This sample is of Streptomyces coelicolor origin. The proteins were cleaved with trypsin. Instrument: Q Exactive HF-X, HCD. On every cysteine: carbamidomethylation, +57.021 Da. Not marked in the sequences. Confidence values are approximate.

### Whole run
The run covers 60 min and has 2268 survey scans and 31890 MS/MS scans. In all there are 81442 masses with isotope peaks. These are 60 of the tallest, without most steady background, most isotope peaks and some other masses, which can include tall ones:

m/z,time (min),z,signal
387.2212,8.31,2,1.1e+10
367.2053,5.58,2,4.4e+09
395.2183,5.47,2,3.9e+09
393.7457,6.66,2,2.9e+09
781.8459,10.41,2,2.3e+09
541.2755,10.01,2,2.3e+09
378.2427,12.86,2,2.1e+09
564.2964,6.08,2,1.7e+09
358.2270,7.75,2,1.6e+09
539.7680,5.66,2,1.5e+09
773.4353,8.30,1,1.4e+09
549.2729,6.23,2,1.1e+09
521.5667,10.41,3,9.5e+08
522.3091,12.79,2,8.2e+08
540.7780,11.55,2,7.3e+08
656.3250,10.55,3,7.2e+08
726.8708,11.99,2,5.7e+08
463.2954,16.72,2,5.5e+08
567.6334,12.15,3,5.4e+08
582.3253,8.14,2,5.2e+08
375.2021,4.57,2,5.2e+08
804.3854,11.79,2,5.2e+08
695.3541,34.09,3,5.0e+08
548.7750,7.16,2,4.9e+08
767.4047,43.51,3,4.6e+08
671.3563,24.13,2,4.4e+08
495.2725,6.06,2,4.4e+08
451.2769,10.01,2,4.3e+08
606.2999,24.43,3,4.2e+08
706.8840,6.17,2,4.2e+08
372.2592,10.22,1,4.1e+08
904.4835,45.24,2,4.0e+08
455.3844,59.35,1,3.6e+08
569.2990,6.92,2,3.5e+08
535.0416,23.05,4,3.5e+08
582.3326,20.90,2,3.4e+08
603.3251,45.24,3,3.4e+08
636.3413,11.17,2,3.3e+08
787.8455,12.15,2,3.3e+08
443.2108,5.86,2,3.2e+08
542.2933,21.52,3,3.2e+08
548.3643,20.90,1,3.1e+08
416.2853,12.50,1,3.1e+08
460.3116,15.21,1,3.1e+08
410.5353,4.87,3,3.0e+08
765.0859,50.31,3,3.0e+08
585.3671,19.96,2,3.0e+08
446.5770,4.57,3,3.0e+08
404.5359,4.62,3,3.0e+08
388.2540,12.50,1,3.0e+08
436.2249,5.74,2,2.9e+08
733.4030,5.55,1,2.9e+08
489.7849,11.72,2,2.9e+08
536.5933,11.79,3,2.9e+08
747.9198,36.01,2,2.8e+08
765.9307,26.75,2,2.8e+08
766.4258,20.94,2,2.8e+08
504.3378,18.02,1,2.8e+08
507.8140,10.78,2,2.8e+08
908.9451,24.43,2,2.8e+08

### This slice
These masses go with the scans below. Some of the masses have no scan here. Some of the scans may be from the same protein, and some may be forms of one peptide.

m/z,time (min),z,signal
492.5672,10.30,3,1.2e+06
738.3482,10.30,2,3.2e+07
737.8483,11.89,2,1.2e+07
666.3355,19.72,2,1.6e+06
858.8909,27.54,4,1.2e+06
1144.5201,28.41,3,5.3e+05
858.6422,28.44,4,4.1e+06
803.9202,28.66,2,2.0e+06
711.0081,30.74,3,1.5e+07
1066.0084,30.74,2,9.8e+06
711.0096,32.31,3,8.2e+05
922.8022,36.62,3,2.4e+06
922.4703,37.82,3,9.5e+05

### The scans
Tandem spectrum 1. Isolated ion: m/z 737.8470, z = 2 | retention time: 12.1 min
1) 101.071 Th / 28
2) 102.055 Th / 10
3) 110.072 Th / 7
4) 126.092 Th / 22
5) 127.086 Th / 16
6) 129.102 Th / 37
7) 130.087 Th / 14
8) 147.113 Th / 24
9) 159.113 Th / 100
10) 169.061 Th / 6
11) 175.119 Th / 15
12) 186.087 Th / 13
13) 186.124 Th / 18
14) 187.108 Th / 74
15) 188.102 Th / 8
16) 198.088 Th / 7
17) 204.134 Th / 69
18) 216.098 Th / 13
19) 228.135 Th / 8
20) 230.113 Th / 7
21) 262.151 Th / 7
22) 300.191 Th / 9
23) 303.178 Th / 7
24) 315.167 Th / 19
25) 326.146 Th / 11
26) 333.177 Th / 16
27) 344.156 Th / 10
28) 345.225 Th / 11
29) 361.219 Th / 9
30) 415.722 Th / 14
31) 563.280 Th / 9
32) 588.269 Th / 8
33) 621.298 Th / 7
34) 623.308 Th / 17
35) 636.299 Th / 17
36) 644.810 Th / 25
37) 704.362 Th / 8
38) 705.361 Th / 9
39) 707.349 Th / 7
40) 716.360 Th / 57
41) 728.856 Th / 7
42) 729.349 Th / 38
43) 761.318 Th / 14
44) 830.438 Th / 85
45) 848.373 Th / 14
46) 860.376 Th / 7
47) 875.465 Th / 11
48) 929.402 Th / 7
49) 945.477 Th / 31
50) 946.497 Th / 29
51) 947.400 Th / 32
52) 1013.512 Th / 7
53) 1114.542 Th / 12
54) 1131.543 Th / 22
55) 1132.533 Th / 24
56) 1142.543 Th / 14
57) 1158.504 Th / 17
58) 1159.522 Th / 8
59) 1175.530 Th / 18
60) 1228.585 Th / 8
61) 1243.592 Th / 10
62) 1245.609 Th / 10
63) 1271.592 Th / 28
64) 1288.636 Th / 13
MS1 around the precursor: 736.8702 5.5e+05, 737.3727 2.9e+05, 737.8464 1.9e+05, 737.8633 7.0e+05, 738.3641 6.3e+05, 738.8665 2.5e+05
Potential peptides:
* NTQWDPK(ac)SDSVR 98%
From: BldKB, putative ABC transport system lipoprotein (bldKB, Q93IU2)
Identified fragments:
immonium Q 101.07
immonium K(ac)-NH3 126.09
y1 175.12
a2 188.10
b2-H2O 198.09
b2 216.10
b3-H2O 326.15
b3 344.16
y3 361.22
y7 2+ 415.72
y5 563.28
y10-H2O 2+ 621.30
y6-NH3 716.36
y7 830.44
y9 1131.54

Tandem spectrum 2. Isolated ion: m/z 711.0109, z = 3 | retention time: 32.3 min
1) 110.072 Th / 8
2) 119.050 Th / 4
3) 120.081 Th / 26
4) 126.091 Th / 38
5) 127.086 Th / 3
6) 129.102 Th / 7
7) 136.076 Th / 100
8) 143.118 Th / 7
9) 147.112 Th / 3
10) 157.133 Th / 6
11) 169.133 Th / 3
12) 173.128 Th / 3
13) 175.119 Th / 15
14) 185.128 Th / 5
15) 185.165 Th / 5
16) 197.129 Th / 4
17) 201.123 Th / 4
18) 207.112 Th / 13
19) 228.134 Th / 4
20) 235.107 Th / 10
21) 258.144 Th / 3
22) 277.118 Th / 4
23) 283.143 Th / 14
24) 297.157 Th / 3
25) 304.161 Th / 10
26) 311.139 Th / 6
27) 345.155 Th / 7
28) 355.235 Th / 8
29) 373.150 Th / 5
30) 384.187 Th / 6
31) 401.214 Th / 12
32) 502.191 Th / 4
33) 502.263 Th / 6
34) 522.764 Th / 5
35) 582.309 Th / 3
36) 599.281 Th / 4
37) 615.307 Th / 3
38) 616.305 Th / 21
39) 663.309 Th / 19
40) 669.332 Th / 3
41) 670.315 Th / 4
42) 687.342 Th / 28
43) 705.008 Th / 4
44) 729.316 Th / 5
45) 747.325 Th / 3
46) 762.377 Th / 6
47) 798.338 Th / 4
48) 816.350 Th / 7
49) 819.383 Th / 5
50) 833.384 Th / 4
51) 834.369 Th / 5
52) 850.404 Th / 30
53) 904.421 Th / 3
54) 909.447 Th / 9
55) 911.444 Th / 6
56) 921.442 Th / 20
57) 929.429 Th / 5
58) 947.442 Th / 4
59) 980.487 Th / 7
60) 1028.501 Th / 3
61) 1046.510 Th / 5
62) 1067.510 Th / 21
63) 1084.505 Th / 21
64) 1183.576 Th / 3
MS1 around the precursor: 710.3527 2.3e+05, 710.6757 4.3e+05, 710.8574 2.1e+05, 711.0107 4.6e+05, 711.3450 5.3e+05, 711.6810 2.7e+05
Potential peptides:
* EGGFEGK(ac)SLVYAYANTPER at M+1 99%
From: BldKB, putative ABC transport system lipoprotein (bldKB, Q93IU2)
Identified fragments:
immonium F 120.08
immonium K(ac)-NH3 126.09
immonium Y 136.08
immonium K(ac) 143.12
int. SL-CO 173.13
y1 175.12
int. SL 201.12
int. YA-CO 207.11
int. GK(ac) 228.13
int. YA 235.11
int. K(ac)S 258.14
int. FE 277.12
y2 304.16
b4-H2O 373.15
y3-NH3 384.19
y3 401.21
b5-H2O 502.19
y4 502.26
y5-NH3 599.28
y5 616.31
y6-H2O 669.33
y6-NH3 670.32
y6 687.34
b7-H2O 729.32
b7 747.33
b8-H2O 816.35
y7-NH3 833.38
b8 834.37
y7 850.40
y8-NH3 904.42
y8 921.44
b9-H2O 929.43
b9 947.44
b10-H2O 1028.50
b10 1046.51
y9 1084.51
y10 1183.58

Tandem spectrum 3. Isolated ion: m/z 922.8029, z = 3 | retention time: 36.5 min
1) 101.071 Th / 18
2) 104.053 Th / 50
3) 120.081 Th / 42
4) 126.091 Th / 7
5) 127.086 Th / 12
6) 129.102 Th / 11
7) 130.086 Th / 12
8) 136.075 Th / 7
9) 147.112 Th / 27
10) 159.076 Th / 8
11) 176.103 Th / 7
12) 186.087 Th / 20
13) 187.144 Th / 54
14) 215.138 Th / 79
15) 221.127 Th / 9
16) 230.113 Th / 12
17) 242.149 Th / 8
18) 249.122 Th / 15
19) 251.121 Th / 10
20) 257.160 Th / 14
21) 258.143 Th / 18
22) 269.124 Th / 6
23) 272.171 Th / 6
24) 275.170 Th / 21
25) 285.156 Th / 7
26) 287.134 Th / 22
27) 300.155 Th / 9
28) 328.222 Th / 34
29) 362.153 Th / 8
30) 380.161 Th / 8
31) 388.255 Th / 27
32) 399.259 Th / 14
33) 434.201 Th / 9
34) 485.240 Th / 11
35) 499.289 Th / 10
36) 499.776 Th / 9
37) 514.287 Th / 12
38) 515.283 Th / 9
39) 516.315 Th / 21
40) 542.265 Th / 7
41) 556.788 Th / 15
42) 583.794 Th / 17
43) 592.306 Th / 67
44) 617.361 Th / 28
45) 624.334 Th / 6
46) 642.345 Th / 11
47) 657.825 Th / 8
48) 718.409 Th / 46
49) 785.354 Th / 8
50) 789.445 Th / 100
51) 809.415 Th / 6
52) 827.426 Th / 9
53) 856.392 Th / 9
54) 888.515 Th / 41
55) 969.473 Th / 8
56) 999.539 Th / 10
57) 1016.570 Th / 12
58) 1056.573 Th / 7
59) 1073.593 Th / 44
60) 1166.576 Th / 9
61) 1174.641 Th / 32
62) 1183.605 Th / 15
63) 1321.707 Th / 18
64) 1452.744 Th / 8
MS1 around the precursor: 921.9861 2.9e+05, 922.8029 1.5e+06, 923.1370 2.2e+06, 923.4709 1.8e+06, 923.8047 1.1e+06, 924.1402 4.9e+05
Potential peptides:
* TLLADQGGAK(carb)NAMMFTGQVATTQLQK 90%
From: BldKB, putative ABC transport system lipoprotein (bldKB, Q93IU2)
Identified fragments:
immonium Q 101.07
immonium M 104.05
immonium F 120.08
y1-H2O 129.10
y1-NH3 130.09
y1 147.11
int. TG 159.08
int. QG 186.09
a2 187.14
b2 215.14
int. FT-CO 221.13
int. TQ 230.11
int. QL 242.15
int. FT 249.12
y2-H2O 257.16
y2-NH3 258.14
int. TGQ-H2O 269.12
y2 275.17
int. GQV 285.16
int. TGQ 287.13
int. LAD 300.16
b3 328.22
int. MFT-H2O 362.15
int. MFT 380.16
y3 388.26
b4 399.26
int. FTGQ 434.20
y4-NH3 499.29
b5 514.29
y4 516.32
b11 2+ 556.79
b12-NH3 2+ 583.79
b12 2+ 592.31
y5 617.36
b6-H2O 624.33
b6 642.35
b13 2+ 657.83
y6 718.41
y7 789.45
b9-H2O 809.42
b9 827.43
y8 888.52
y9-NH3 999.54
y9 1016.57
y10-NH3 1056.57
y10 1073.59
b12-NH3 1166.58
y11 1174.64
b12 1183.61
y12 1321.71
y13 1452.74

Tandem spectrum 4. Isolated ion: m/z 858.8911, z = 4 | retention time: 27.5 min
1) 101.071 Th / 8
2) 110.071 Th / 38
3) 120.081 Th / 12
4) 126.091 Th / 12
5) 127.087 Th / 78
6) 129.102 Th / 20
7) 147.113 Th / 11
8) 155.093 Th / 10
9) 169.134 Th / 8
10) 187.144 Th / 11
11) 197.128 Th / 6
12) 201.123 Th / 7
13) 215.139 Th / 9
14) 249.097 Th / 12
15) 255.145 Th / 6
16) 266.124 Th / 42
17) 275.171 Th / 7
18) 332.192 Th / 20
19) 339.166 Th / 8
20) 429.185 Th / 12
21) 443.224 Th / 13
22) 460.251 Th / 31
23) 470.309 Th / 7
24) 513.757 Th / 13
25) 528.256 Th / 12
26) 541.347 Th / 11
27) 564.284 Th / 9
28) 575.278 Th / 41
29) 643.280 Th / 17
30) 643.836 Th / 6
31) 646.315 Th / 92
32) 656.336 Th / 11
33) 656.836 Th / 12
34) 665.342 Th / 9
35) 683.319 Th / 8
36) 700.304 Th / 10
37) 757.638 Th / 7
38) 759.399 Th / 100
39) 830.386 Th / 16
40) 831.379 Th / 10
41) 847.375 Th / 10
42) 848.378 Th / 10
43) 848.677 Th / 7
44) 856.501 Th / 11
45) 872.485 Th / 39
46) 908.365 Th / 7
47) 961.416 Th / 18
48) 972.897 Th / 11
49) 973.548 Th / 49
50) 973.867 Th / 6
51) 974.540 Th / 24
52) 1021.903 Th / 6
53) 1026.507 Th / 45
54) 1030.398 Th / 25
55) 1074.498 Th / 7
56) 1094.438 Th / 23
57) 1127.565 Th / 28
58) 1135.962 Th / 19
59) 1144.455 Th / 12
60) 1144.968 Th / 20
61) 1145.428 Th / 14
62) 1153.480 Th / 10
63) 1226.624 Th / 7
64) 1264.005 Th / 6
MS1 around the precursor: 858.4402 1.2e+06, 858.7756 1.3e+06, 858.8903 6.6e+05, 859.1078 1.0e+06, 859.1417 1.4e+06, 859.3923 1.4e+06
Potential peptides:
* HQYVDGFNIEMNHDDEDQTK(ac)TLLADQGGAK at M+1 99%
From: BldKB, putative ABC transport system lipoprotein (bldKB, Q93IU2)
Identified fragments:
immonium Q 101.07
immonium H 110.07
immonium F 120.08
immonium K(ac)-NH3 126.09
y1-H2O 129.10
y1 147.11
int. TL-CO 187.14
int. TL-H2O 197.13
y2-NH3 201.12
int. TL 215.14
b2-NH3 249.10
b2 266.12
y3 275.17
y4 332.19
b3 429.19
y5-NH3 443.22
y5 460.25
b4 528.26
y6 575.28
b5 643.28
y7 646.32
b6 700.30
y8 759.40
b7 847.38
b7 isotope 848.38
y9 872.49
b15 2+ 908.37
b8 961.42
b16 2+ 972.90
b17-NH3 2+ 1021.90
b17 2+ 1030.40
b9 1074.50
b18 2+ 1094.44
b19-H2O 2+ 1135.96
b19 2+ 1144.97

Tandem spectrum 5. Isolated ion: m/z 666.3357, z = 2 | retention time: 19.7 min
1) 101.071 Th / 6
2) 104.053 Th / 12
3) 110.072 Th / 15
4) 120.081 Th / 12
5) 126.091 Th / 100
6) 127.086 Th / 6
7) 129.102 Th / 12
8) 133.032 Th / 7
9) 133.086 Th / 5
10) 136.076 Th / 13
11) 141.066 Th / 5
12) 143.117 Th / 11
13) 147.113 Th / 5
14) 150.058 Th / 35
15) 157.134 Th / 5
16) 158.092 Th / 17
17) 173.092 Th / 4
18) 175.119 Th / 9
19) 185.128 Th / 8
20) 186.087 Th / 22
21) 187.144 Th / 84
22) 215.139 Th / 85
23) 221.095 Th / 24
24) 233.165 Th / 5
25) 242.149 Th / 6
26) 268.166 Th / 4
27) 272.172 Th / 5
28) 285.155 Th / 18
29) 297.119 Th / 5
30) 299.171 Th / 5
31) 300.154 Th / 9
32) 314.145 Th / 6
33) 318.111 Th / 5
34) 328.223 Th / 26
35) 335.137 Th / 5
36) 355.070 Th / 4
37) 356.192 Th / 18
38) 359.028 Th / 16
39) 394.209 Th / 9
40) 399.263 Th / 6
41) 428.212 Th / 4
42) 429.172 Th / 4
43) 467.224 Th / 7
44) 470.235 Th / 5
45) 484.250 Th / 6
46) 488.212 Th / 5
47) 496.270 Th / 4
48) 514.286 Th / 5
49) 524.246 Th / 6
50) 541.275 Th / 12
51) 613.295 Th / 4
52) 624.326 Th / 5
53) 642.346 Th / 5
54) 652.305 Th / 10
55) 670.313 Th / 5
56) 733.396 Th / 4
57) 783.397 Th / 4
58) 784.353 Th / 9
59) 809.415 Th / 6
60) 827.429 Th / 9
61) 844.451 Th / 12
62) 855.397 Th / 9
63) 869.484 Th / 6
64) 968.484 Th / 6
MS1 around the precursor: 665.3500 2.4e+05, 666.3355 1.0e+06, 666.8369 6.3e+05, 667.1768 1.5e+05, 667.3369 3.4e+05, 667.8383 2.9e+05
Compared with scan 3, the neutral mass is about 1434.73 Da lighter. Recurring here: scan 3's b2, b3, b4, b5, b6 and b9.
Potential peptides:
* TLLADQGGAK(ac)NAM 99%
From: BldKB, putative ABC transport system lipoprotein (bldKB, Q93IU2)
Identified fragments:
immonium Q 101.07
immonium M 104.05
immonium K(ac)-NH3 126.09
immonium K(ac) 143.12
y1 150.06
int. GGA 186.09
a2 187.14
b2 215.14
y2 221.10
int. GAK(ac) 299.17
int. LAD 300.15
int. QGGA 314.15
y3-NH3 318.11
b3 328.22
y3 335.14
int. AK(ac)N 356.19
b4 399.26
int. LADQ 428.21
y4-NH3 488.21
b5 514.29
b6 642.35
b9-H2O 809.42
b9 827.43

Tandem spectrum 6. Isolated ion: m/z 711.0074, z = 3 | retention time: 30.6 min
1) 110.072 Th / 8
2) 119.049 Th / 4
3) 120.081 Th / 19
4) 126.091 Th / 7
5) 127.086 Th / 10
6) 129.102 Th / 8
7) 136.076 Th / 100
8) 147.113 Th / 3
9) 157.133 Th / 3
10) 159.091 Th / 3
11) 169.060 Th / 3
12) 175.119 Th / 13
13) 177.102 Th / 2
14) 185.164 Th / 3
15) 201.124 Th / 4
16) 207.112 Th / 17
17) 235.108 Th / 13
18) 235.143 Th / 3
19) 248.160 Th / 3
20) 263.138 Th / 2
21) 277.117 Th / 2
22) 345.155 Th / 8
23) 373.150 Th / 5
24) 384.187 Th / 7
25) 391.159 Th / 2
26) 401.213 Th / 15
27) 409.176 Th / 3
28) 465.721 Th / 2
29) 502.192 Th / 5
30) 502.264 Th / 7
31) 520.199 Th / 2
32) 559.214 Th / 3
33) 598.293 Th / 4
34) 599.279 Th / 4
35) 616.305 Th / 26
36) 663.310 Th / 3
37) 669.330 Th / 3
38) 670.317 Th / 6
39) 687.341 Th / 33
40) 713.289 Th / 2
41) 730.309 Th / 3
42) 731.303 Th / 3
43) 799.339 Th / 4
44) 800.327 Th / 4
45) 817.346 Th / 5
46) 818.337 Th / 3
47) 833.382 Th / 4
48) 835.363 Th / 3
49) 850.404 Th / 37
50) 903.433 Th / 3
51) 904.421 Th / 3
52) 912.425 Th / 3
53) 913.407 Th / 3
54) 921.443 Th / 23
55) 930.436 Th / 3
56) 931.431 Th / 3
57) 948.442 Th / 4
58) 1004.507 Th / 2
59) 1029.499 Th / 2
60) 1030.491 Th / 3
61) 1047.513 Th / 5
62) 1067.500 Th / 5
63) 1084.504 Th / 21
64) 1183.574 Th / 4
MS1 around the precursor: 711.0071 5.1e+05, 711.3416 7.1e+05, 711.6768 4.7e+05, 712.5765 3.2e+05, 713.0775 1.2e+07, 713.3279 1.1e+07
Potential peptides:
* EGGFEGK(carb)SLVYAYANTPER 90%
From: BldKB, putative ABC transport system lipoprotein (bldKB, Q93IU2)
Identified fragments:
immonium F 120.08
immonium Y 136.08
b2-H2O 169.06
y1 175.12
int. SL 201.12
int. YA-CO 207.11
int. YA 235.11
int. VY-CO 235.14
int. VY 263.14
int. FE 277.12
b4-H2O 373.15
y3-NH3 384.19
b4 391.16
y3 401.21
b8-H2O 2+ 409.18
b9-H2O 2+ 465.72
b5-H2O 502.19
y4 502.26
b5 520.20
b6-H2O 559.21
y5-H2O 598.29
y5-NH3 599.28
y5 616.31
y6-H2O 669.33
y6-NH3 670.32
y6 687.34
b7-H2O 730.31
b7-NH3 731.30
b8-H2O 817.35
b8-NH3 818.34
y7-NH3 833.38
b8 835.36
y7 850.40
y8-H2O 903.43
y8-NH3 904.42
y8 921.44
b9-H2O 930.44
b9-H2O isotope 931.43
b9 948.44
b10-H2O 1029.50
b10-NH3 1030.49
b10 1047.51
y9 1084.50
y10 1183.57

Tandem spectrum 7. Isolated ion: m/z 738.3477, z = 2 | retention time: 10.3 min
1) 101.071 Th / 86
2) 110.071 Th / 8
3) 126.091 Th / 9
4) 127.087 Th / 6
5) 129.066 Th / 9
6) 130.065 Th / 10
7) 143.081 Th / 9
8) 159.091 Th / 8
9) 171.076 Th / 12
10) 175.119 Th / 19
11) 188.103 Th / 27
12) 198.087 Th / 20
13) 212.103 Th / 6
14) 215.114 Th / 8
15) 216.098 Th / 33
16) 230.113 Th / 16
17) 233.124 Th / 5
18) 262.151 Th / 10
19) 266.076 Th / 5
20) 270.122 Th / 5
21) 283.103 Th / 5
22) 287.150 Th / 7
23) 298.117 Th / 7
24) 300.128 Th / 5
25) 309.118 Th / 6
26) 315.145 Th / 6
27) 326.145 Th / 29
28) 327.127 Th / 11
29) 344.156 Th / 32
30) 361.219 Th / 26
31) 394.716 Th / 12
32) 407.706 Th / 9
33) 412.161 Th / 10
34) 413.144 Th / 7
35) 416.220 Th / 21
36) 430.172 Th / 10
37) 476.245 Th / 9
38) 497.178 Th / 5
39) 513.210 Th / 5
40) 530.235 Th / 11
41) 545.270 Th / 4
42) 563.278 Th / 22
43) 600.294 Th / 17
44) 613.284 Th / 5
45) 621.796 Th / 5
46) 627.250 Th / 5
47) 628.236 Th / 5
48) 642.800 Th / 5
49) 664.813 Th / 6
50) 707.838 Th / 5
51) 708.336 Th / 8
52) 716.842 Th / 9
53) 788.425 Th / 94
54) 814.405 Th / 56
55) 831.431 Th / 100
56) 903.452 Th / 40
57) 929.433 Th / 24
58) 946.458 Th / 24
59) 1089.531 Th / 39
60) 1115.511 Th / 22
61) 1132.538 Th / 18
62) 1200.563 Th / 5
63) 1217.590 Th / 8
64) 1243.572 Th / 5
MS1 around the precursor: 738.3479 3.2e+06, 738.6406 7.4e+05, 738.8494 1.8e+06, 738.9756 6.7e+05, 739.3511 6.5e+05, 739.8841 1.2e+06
Against scan 1, the neutral mass is about 1.00 Da heavier. The peaks in common include that scan's b2, b3, y1, y3 and y5. Moved by the same mass, divided by the ion's charge: scan 1's y7 to 831.43, y7 2+ to 416.22, y9 to 1132.54.
Potential peptides:
* NTQWDPK(carb)SDSVR 90%
From: BldKB, putative ABC transport system lipoprotein (bldKB, Q93IU2)
Identified fragments:
immonium Q 101.07
immonium W 159.09
y1 175.12
a2 188.10
b2-H2O 198.09
int. TQ-H2O 212.10
b2 216.10
int. TQ 230.11
int. QW-CO 287.15
int. QW 315.15
b3-H2O 326.15
b3-NH3 327.13
b3 344.16
y3 361.22
y7-NH3 2+ 407.71
y7 2+ 416.22
int. QWD 430.17
y4 476.25
b4-NH3 513.21
b4 530.24
y5-H2O 545.27
y5 563.28
y10-H2O 2+ 621.80
b5-H2O 627.25
b5-NH3 628.24
y7-NH3 814.41
y7 831.43
y8-NH3 929.43
y8 946.46
y9-NH3 1115.51
y9 1132.54
y10-NH3 1243.57

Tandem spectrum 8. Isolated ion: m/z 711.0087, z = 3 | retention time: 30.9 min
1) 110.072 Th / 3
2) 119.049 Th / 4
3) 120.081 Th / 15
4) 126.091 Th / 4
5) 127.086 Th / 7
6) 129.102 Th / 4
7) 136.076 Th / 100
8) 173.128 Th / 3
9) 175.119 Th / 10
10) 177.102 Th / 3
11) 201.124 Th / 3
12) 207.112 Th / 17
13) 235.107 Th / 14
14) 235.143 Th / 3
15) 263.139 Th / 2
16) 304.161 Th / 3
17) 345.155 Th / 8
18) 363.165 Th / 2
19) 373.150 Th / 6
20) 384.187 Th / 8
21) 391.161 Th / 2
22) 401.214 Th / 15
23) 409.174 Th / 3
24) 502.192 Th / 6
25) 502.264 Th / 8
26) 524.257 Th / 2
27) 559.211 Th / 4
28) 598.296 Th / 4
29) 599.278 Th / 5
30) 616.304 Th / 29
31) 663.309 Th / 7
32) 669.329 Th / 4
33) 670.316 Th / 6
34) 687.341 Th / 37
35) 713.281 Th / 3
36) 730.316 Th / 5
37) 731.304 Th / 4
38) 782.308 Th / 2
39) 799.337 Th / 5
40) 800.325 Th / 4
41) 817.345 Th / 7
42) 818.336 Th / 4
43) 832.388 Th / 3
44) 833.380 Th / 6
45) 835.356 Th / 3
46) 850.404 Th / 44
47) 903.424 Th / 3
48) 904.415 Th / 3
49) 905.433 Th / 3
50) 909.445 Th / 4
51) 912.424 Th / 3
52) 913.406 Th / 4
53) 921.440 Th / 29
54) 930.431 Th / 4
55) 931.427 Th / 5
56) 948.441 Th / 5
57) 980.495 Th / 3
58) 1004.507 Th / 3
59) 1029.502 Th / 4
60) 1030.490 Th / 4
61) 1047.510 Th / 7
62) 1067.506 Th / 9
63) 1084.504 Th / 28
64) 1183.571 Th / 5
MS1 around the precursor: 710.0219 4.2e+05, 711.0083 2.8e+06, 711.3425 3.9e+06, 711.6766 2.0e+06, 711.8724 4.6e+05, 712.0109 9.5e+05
Same precursor as scan 6 and at about the same time. Recurring here: that scan's y3, y4, y5, y6, y7, y8, y9 and y10.
Potential peptides:
* EGGFEGK(carb)SLVYAYANTPER 90%
From: BldKB, putative ABC transport system lipoprotein (bldKB, Q93IU2)
Identified fragments:
immonium F 120.08
immonium Y 136.08
int. SL-CO 173.13
y1 175.12
int. SL 201.12
int. YA-CO 207.11
int. YA 235.11
int. VY-CO 235.14
int. VY 263.14
y2 304.16
a4 363.17
b4-H2O 373.15
y3-NH3 384.19
b4 391.16
y3 401.21
b8-H2O 2+ 409.17
b5-H2O 502.19
y4 502.26
b10 2+ 524.26
b6-H2O 559.21
y5-H2O 598.30
y5-NH3 599.28
y5 616.30
y6-H2O 669.33
y6-NH3 670.32
y6 687.34
b7-H2O 730.32
b7-NH3 731.30
b8-H2O 817.35
b8-NH3 818.34
y7-H2O 832.39
y7-NH3 833.38
b8 835.36
y7 850.40
y8-H2O 903.42
y8-NH3 904.42
y8 921.44
b9-H2O 930.43
b9 948.44
b10-H2O 1029.50
b10-NH3 1030.49
b10 1047.51
y9 1084.50
y10 1183.57

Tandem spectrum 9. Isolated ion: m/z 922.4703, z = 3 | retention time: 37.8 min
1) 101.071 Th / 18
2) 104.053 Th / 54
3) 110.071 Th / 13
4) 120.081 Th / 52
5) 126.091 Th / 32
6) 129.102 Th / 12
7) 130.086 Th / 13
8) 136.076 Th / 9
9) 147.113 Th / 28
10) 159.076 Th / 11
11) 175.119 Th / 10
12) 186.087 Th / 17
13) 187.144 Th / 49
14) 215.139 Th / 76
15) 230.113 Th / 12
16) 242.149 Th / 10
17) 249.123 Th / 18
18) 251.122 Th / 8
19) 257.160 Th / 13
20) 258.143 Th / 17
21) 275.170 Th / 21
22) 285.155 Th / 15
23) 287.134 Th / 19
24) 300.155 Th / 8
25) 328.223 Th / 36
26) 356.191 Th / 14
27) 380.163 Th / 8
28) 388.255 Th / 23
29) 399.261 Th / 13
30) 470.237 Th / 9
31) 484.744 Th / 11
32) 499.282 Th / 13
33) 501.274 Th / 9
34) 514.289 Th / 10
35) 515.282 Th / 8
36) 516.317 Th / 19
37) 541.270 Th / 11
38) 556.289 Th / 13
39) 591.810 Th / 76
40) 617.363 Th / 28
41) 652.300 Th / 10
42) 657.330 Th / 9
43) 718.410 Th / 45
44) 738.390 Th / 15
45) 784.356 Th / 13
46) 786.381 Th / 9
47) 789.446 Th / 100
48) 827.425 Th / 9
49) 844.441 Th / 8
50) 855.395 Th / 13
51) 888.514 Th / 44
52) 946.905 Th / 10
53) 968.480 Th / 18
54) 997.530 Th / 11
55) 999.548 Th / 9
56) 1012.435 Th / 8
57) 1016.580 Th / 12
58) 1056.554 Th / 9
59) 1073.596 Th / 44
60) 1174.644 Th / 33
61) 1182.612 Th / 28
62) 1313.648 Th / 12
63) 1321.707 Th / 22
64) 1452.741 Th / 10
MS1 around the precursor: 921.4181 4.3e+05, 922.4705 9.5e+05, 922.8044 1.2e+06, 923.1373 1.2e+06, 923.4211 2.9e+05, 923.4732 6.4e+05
Compared with scan 5, the neutral mass is about 1433.73 Da heavier. Recurring here: scan 5's b2, b3, b4, b5 and b9.
Potential peptides:
* TLLADQGGAK(ac)NAMMFTGQVATTQLQK 99%
From: BldKB, putative ABC transport system lipoprotein (bldKB, Q93IU2)
Identified fragments:
immonium Q 101.07
immonium M 104.05
immonium F 120.08
immonium K(ac)-NH3 126.09
y1-H2O 129.10
y1-NH3 130.09
y1 147.11
int. TG 159.08
int. QG 186.09
a2 187.14
b2 215.14
int. TQ 230.11
int. AK(ac) 242.15
int. FT 249.12
y2-H2O 257.16
y2-NH3 258.14
y2 275.17
int. K(ac)N 285.16
int. TGQ 287.13
int. LAD 300.16
b3 328.22
int. AK(ac)N 356.19
int. MFT 380.16
y3 388.26
b4 399.26
y4-NH3 499.28
b5 514.29
y4 516.32
b11 2+ 556.29
b12 2+ 591.81
y5 617.36
b13 2+ 657.33
y6 718.41
y7 789.45
b9 827.43
y8 888.51
b10 997.53
y9-NH3 999.55
y9 1016.58
y10 1073.60
y11 1174.64
b12 1182.61
b13 1313.65
y12 1321.71
y13 1452.74

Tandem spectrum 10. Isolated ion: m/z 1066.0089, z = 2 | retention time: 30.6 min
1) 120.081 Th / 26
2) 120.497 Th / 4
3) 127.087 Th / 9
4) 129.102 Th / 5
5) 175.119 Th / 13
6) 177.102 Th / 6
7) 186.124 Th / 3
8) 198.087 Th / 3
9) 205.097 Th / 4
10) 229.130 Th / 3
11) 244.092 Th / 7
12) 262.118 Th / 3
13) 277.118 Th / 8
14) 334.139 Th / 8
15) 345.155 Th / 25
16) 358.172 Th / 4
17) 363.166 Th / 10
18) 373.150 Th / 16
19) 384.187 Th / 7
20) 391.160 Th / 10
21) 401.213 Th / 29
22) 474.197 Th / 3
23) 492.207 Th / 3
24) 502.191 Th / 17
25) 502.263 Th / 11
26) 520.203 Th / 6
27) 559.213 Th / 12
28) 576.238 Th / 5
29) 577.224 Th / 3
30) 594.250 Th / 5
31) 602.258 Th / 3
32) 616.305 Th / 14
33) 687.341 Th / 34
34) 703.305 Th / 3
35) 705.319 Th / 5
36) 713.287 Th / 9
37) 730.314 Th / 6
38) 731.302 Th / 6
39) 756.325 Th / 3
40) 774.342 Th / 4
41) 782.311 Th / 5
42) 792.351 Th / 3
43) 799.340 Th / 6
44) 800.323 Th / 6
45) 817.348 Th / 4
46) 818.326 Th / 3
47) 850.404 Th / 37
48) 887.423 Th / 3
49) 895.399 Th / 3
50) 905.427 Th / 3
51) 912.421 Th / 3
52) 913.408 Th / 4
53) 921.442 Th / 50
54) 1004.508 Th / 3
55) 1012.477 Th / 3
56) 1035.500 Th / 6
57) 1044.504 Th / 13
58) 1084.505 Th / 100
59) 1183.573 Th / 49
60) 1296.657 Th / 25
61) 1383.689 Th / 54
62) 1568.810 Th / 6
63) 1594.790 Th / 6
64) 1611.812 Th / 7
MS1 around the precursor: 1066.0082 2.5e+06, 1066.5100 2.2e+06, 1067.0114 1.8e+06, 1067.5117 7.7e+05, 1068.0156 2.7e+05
Same neutral mass as scan 8, at another charge and at about the same time. The peaks in common include that scan's y3, y4, y5, y6, y7, y8, y9 and y10.
Potential peptides:
* EGGFEGK(carb)SLVYAYANTPER 90%
From: BldKB, putative ABC transport system lipoprotein (bldKB, Q93IU2)
Identified fragments:
immonium F 120.08
y1 175.12
int. GF-CO 177.10
int. GF 205.10
int. GK(carb) 229.13
b3 244.09
int. GGF 262.12
int. FE 277.12
int. GFE 334.14
int. EGK(carb) 358.17
a4 363.17
b4-H2O 373.15
y3-NH3 384.19
b4 391.16
y3 401.21
a5 492.21
b5-H2O 502.19
y4 502.26
b5 520.20
b6-H2O 559.21
b6 577.22
y5 616.31
y6 687.34
b7-H2O 730.31
b7-NH3 731.30
b8-H2O 817.35
b8-NH3 818.33
y7 850.40
b17-H2O 2+ 905.43
y8 921.44
y9 1084.51
y10 1183.57
y11 1296.66
y12 1383.69
y14-NH3 1594.79
y14 1611.81

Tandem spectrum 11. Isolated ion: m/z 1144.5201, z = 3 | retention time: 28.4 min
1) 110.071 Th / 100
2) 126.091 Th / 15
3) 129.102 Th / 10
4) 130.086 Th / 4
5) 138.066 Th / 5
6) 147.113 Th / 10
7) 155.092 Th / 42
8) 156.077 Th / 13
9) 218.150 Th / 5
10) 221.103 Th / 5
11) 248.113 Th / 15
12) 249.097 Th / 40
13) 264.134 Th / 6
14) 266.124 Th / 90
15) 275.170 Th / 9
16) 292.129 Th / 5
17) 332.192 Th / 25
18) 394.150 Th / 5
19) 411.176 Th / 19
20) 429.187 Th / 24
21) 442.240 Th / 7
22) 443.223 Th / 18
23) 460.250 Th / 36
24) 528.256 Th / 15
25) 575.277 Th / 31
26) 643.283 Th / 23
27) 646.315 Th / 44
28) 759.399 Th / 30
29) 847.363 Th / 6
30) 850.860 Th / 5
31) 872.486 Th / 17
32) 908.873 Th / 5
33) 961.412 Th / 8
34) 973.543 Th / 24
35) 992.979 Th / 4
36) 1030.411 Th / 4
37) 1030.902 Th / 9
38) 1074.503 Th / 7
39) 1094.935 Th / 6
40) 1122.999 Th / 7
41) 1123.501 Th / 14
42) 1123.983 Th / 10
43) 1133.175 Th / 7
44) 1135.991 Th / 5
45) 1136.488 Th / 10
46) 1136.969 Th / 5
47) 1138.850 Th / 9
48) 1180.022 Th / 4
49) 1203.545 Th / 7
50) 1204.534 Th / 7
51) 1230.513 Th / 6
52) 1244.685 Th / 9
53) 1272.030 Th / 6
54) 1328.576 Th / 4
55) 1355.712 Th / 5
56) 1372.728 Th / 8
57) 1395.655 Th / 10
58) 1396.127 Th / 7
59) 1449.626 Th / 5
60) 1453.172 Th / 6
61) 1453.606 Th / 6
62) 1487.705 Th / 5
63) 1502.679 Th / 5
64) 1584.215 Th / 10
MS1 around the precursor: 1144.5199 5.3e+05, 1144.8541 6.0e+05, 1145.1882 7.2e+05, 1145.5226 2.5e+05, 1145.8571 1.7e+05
Potential peptides:
* HQYVDGFNIEMNHDDEDQTK(ac)TLLADQGGAK 99%
From: BldKB, putative ABC transport system lipoprotein (bldKB, Q93IU2)
Identified fragments:
immonium H 110.07
immonium K(ac)-NH3 126.09
y1-H2O 129.10
y1-NH3 130.09
y1 147.11
y2 218.15
b2-H2O 248.11
b2-NH3 249.10
int. QY-CO 264.13
b2 266.12
y3 275.17
int. QY 292.13
y4 332.19
b3-H2O 411.18
b3 429.19
y5-NH3 443.22
y5 460.25
b4 528.26
y6 575.28
b5 643.28
y7 646.32
y8 759.40
b14 2+ 850.86
y9 872.49
b8 961.41
b17 2+ 1030.41
b9 1074.50
p-NH3 3+ 1138.85
b10 1203.55
y12 1244.69
b21-NH3 2+ 1272.03
b22-NH3 2+ 1328.58
y13-NH3 1355.71

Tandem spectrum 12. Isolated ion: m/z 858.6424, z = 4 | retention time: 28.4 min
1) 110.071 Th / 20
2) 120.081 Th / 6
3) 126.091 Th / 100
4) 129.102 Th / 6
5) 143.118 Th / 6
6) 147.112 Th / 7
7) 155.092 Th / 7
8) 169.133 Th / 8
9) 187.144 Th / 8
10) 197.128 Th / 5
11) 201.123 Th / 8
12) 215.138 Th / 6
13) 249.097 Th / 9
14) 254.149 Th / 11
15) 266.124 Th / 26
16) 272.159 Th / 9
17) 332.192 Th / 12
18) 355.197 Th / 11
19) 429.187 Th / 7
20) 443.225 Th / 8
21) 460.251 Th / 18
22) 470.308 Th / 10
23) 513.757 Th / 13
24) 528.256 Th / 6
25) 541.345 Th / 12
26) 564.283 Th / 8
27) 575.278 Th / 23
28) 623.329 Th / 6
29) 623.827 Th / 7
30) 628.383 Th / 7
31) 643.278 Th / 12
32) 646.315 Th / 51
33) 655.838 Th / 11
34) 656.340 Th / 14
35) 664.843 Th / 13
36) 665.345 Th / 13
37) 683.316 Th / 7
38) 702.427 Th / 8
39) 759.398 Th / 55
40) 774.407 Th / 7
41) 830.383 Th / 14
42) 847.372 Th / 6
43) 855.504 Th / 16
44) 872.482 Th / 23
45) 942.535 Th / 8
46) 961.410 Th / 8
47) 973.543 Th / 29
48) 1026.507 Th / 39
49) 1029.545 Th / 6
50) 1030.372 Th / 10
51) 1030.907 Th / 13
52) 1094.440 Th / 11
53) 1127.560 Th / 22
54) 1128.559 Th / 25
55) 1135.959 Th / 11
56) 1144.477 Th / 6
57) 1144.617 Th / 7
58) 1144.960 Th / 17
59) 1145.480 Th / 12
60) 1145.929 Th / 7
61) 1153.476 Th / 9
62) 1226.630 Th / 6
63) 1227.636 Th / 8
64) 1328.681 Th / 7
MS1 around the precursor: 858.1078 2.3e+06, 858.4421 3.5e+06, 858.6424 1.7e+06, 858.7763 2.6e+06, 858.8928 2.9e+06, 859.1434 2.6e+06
Same neutral mass as scan 11, at another charge and at about the same time. Recurring here: that scan's b8, y1, y4, y5, y6, y7, y8 and y9.
Potential peptides:
* HQYVDGFNIEMNHDDEDQTK(ac)TLLADQGGAK 99%
From: BldKB, putative ABC transport system lipoprotein (bldKB, Q93IU2)
Identified fragments:
immonium H 110.07
immonium F 120.08
immonium K(ac)-NH3 126.09
y1-H2O 129.10
immonium K(ac) 143.12
y1 147.11
int. TL-CO 187.14
int. TL-H2O 197.13
y2-NH3 201.12
int. TL 215.14
b2-NH3 249.10
int. TK(ac)-H2O 254.15
b2 266.12
int. TK(ac) 272.16
y4 332.19
b3 429.19
y5-NH3 443.23
y5 460.25
b4 528.26
y6 575.28
b5 643.28
y7 646.32
y8 759.40
b7 847.37
y9 872.48
b8 961.41
b18 2+ 1094.44
b19-H2O 2+ 1135.96
b19 2+ 1144.96

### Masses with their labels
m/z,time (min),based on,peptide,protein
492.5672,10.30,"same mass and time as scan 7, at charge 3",NTQWDPK(carb)SDSVR,bldKB
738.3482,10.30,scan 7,NTQWDPK(carb)SDSVR,bldKB
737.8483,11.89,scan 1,NTQWDPK(ac)SDSVR,bldKB
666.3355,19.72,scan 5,TLLADQGGAK(ac)NAM,bldKB
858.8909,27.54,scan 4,HQYVDGFNIEMNHDDEDQTK(ac)TLLADQGGAK at M+1,bldKB
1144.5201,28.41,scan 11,HQYVDGFNIEMNHDDEDQTK(ac)TLLADQGGAK,bldKB
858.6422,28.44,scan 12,HQYVDGFNIEMNHDDEDQTK(ac)TLLADQGGAK,bldKB
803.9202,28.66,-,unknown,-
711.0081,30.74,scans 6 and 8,EGGFEGK(carb)SLVYAYANTPER,bldKB
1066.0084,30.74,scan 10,EGGFEGK(carb)SLVYAYANTPER,bldKB
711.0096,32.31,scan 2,EGGFEGK(ac)SLVYAYANTPER at M+1,bldKB
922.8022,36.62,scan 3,TLLADQGGAK(carb)NAMMFTGQVATTQLQK,bldKB
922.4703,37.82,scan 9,TLLADQGGAK(ac)NAMMFTGQVATTQLQK,bldKB

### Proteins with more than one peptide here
- Scans 1, 2, 3, 4, 5, 6, 7, 8, 9, 10, 11 and 12: 5 peptides of BldKB, putative ABC transport system lipoprotein (bldKB, Q93IU2). These scans cover residues 275-332 and 430-448 of its 600 residues.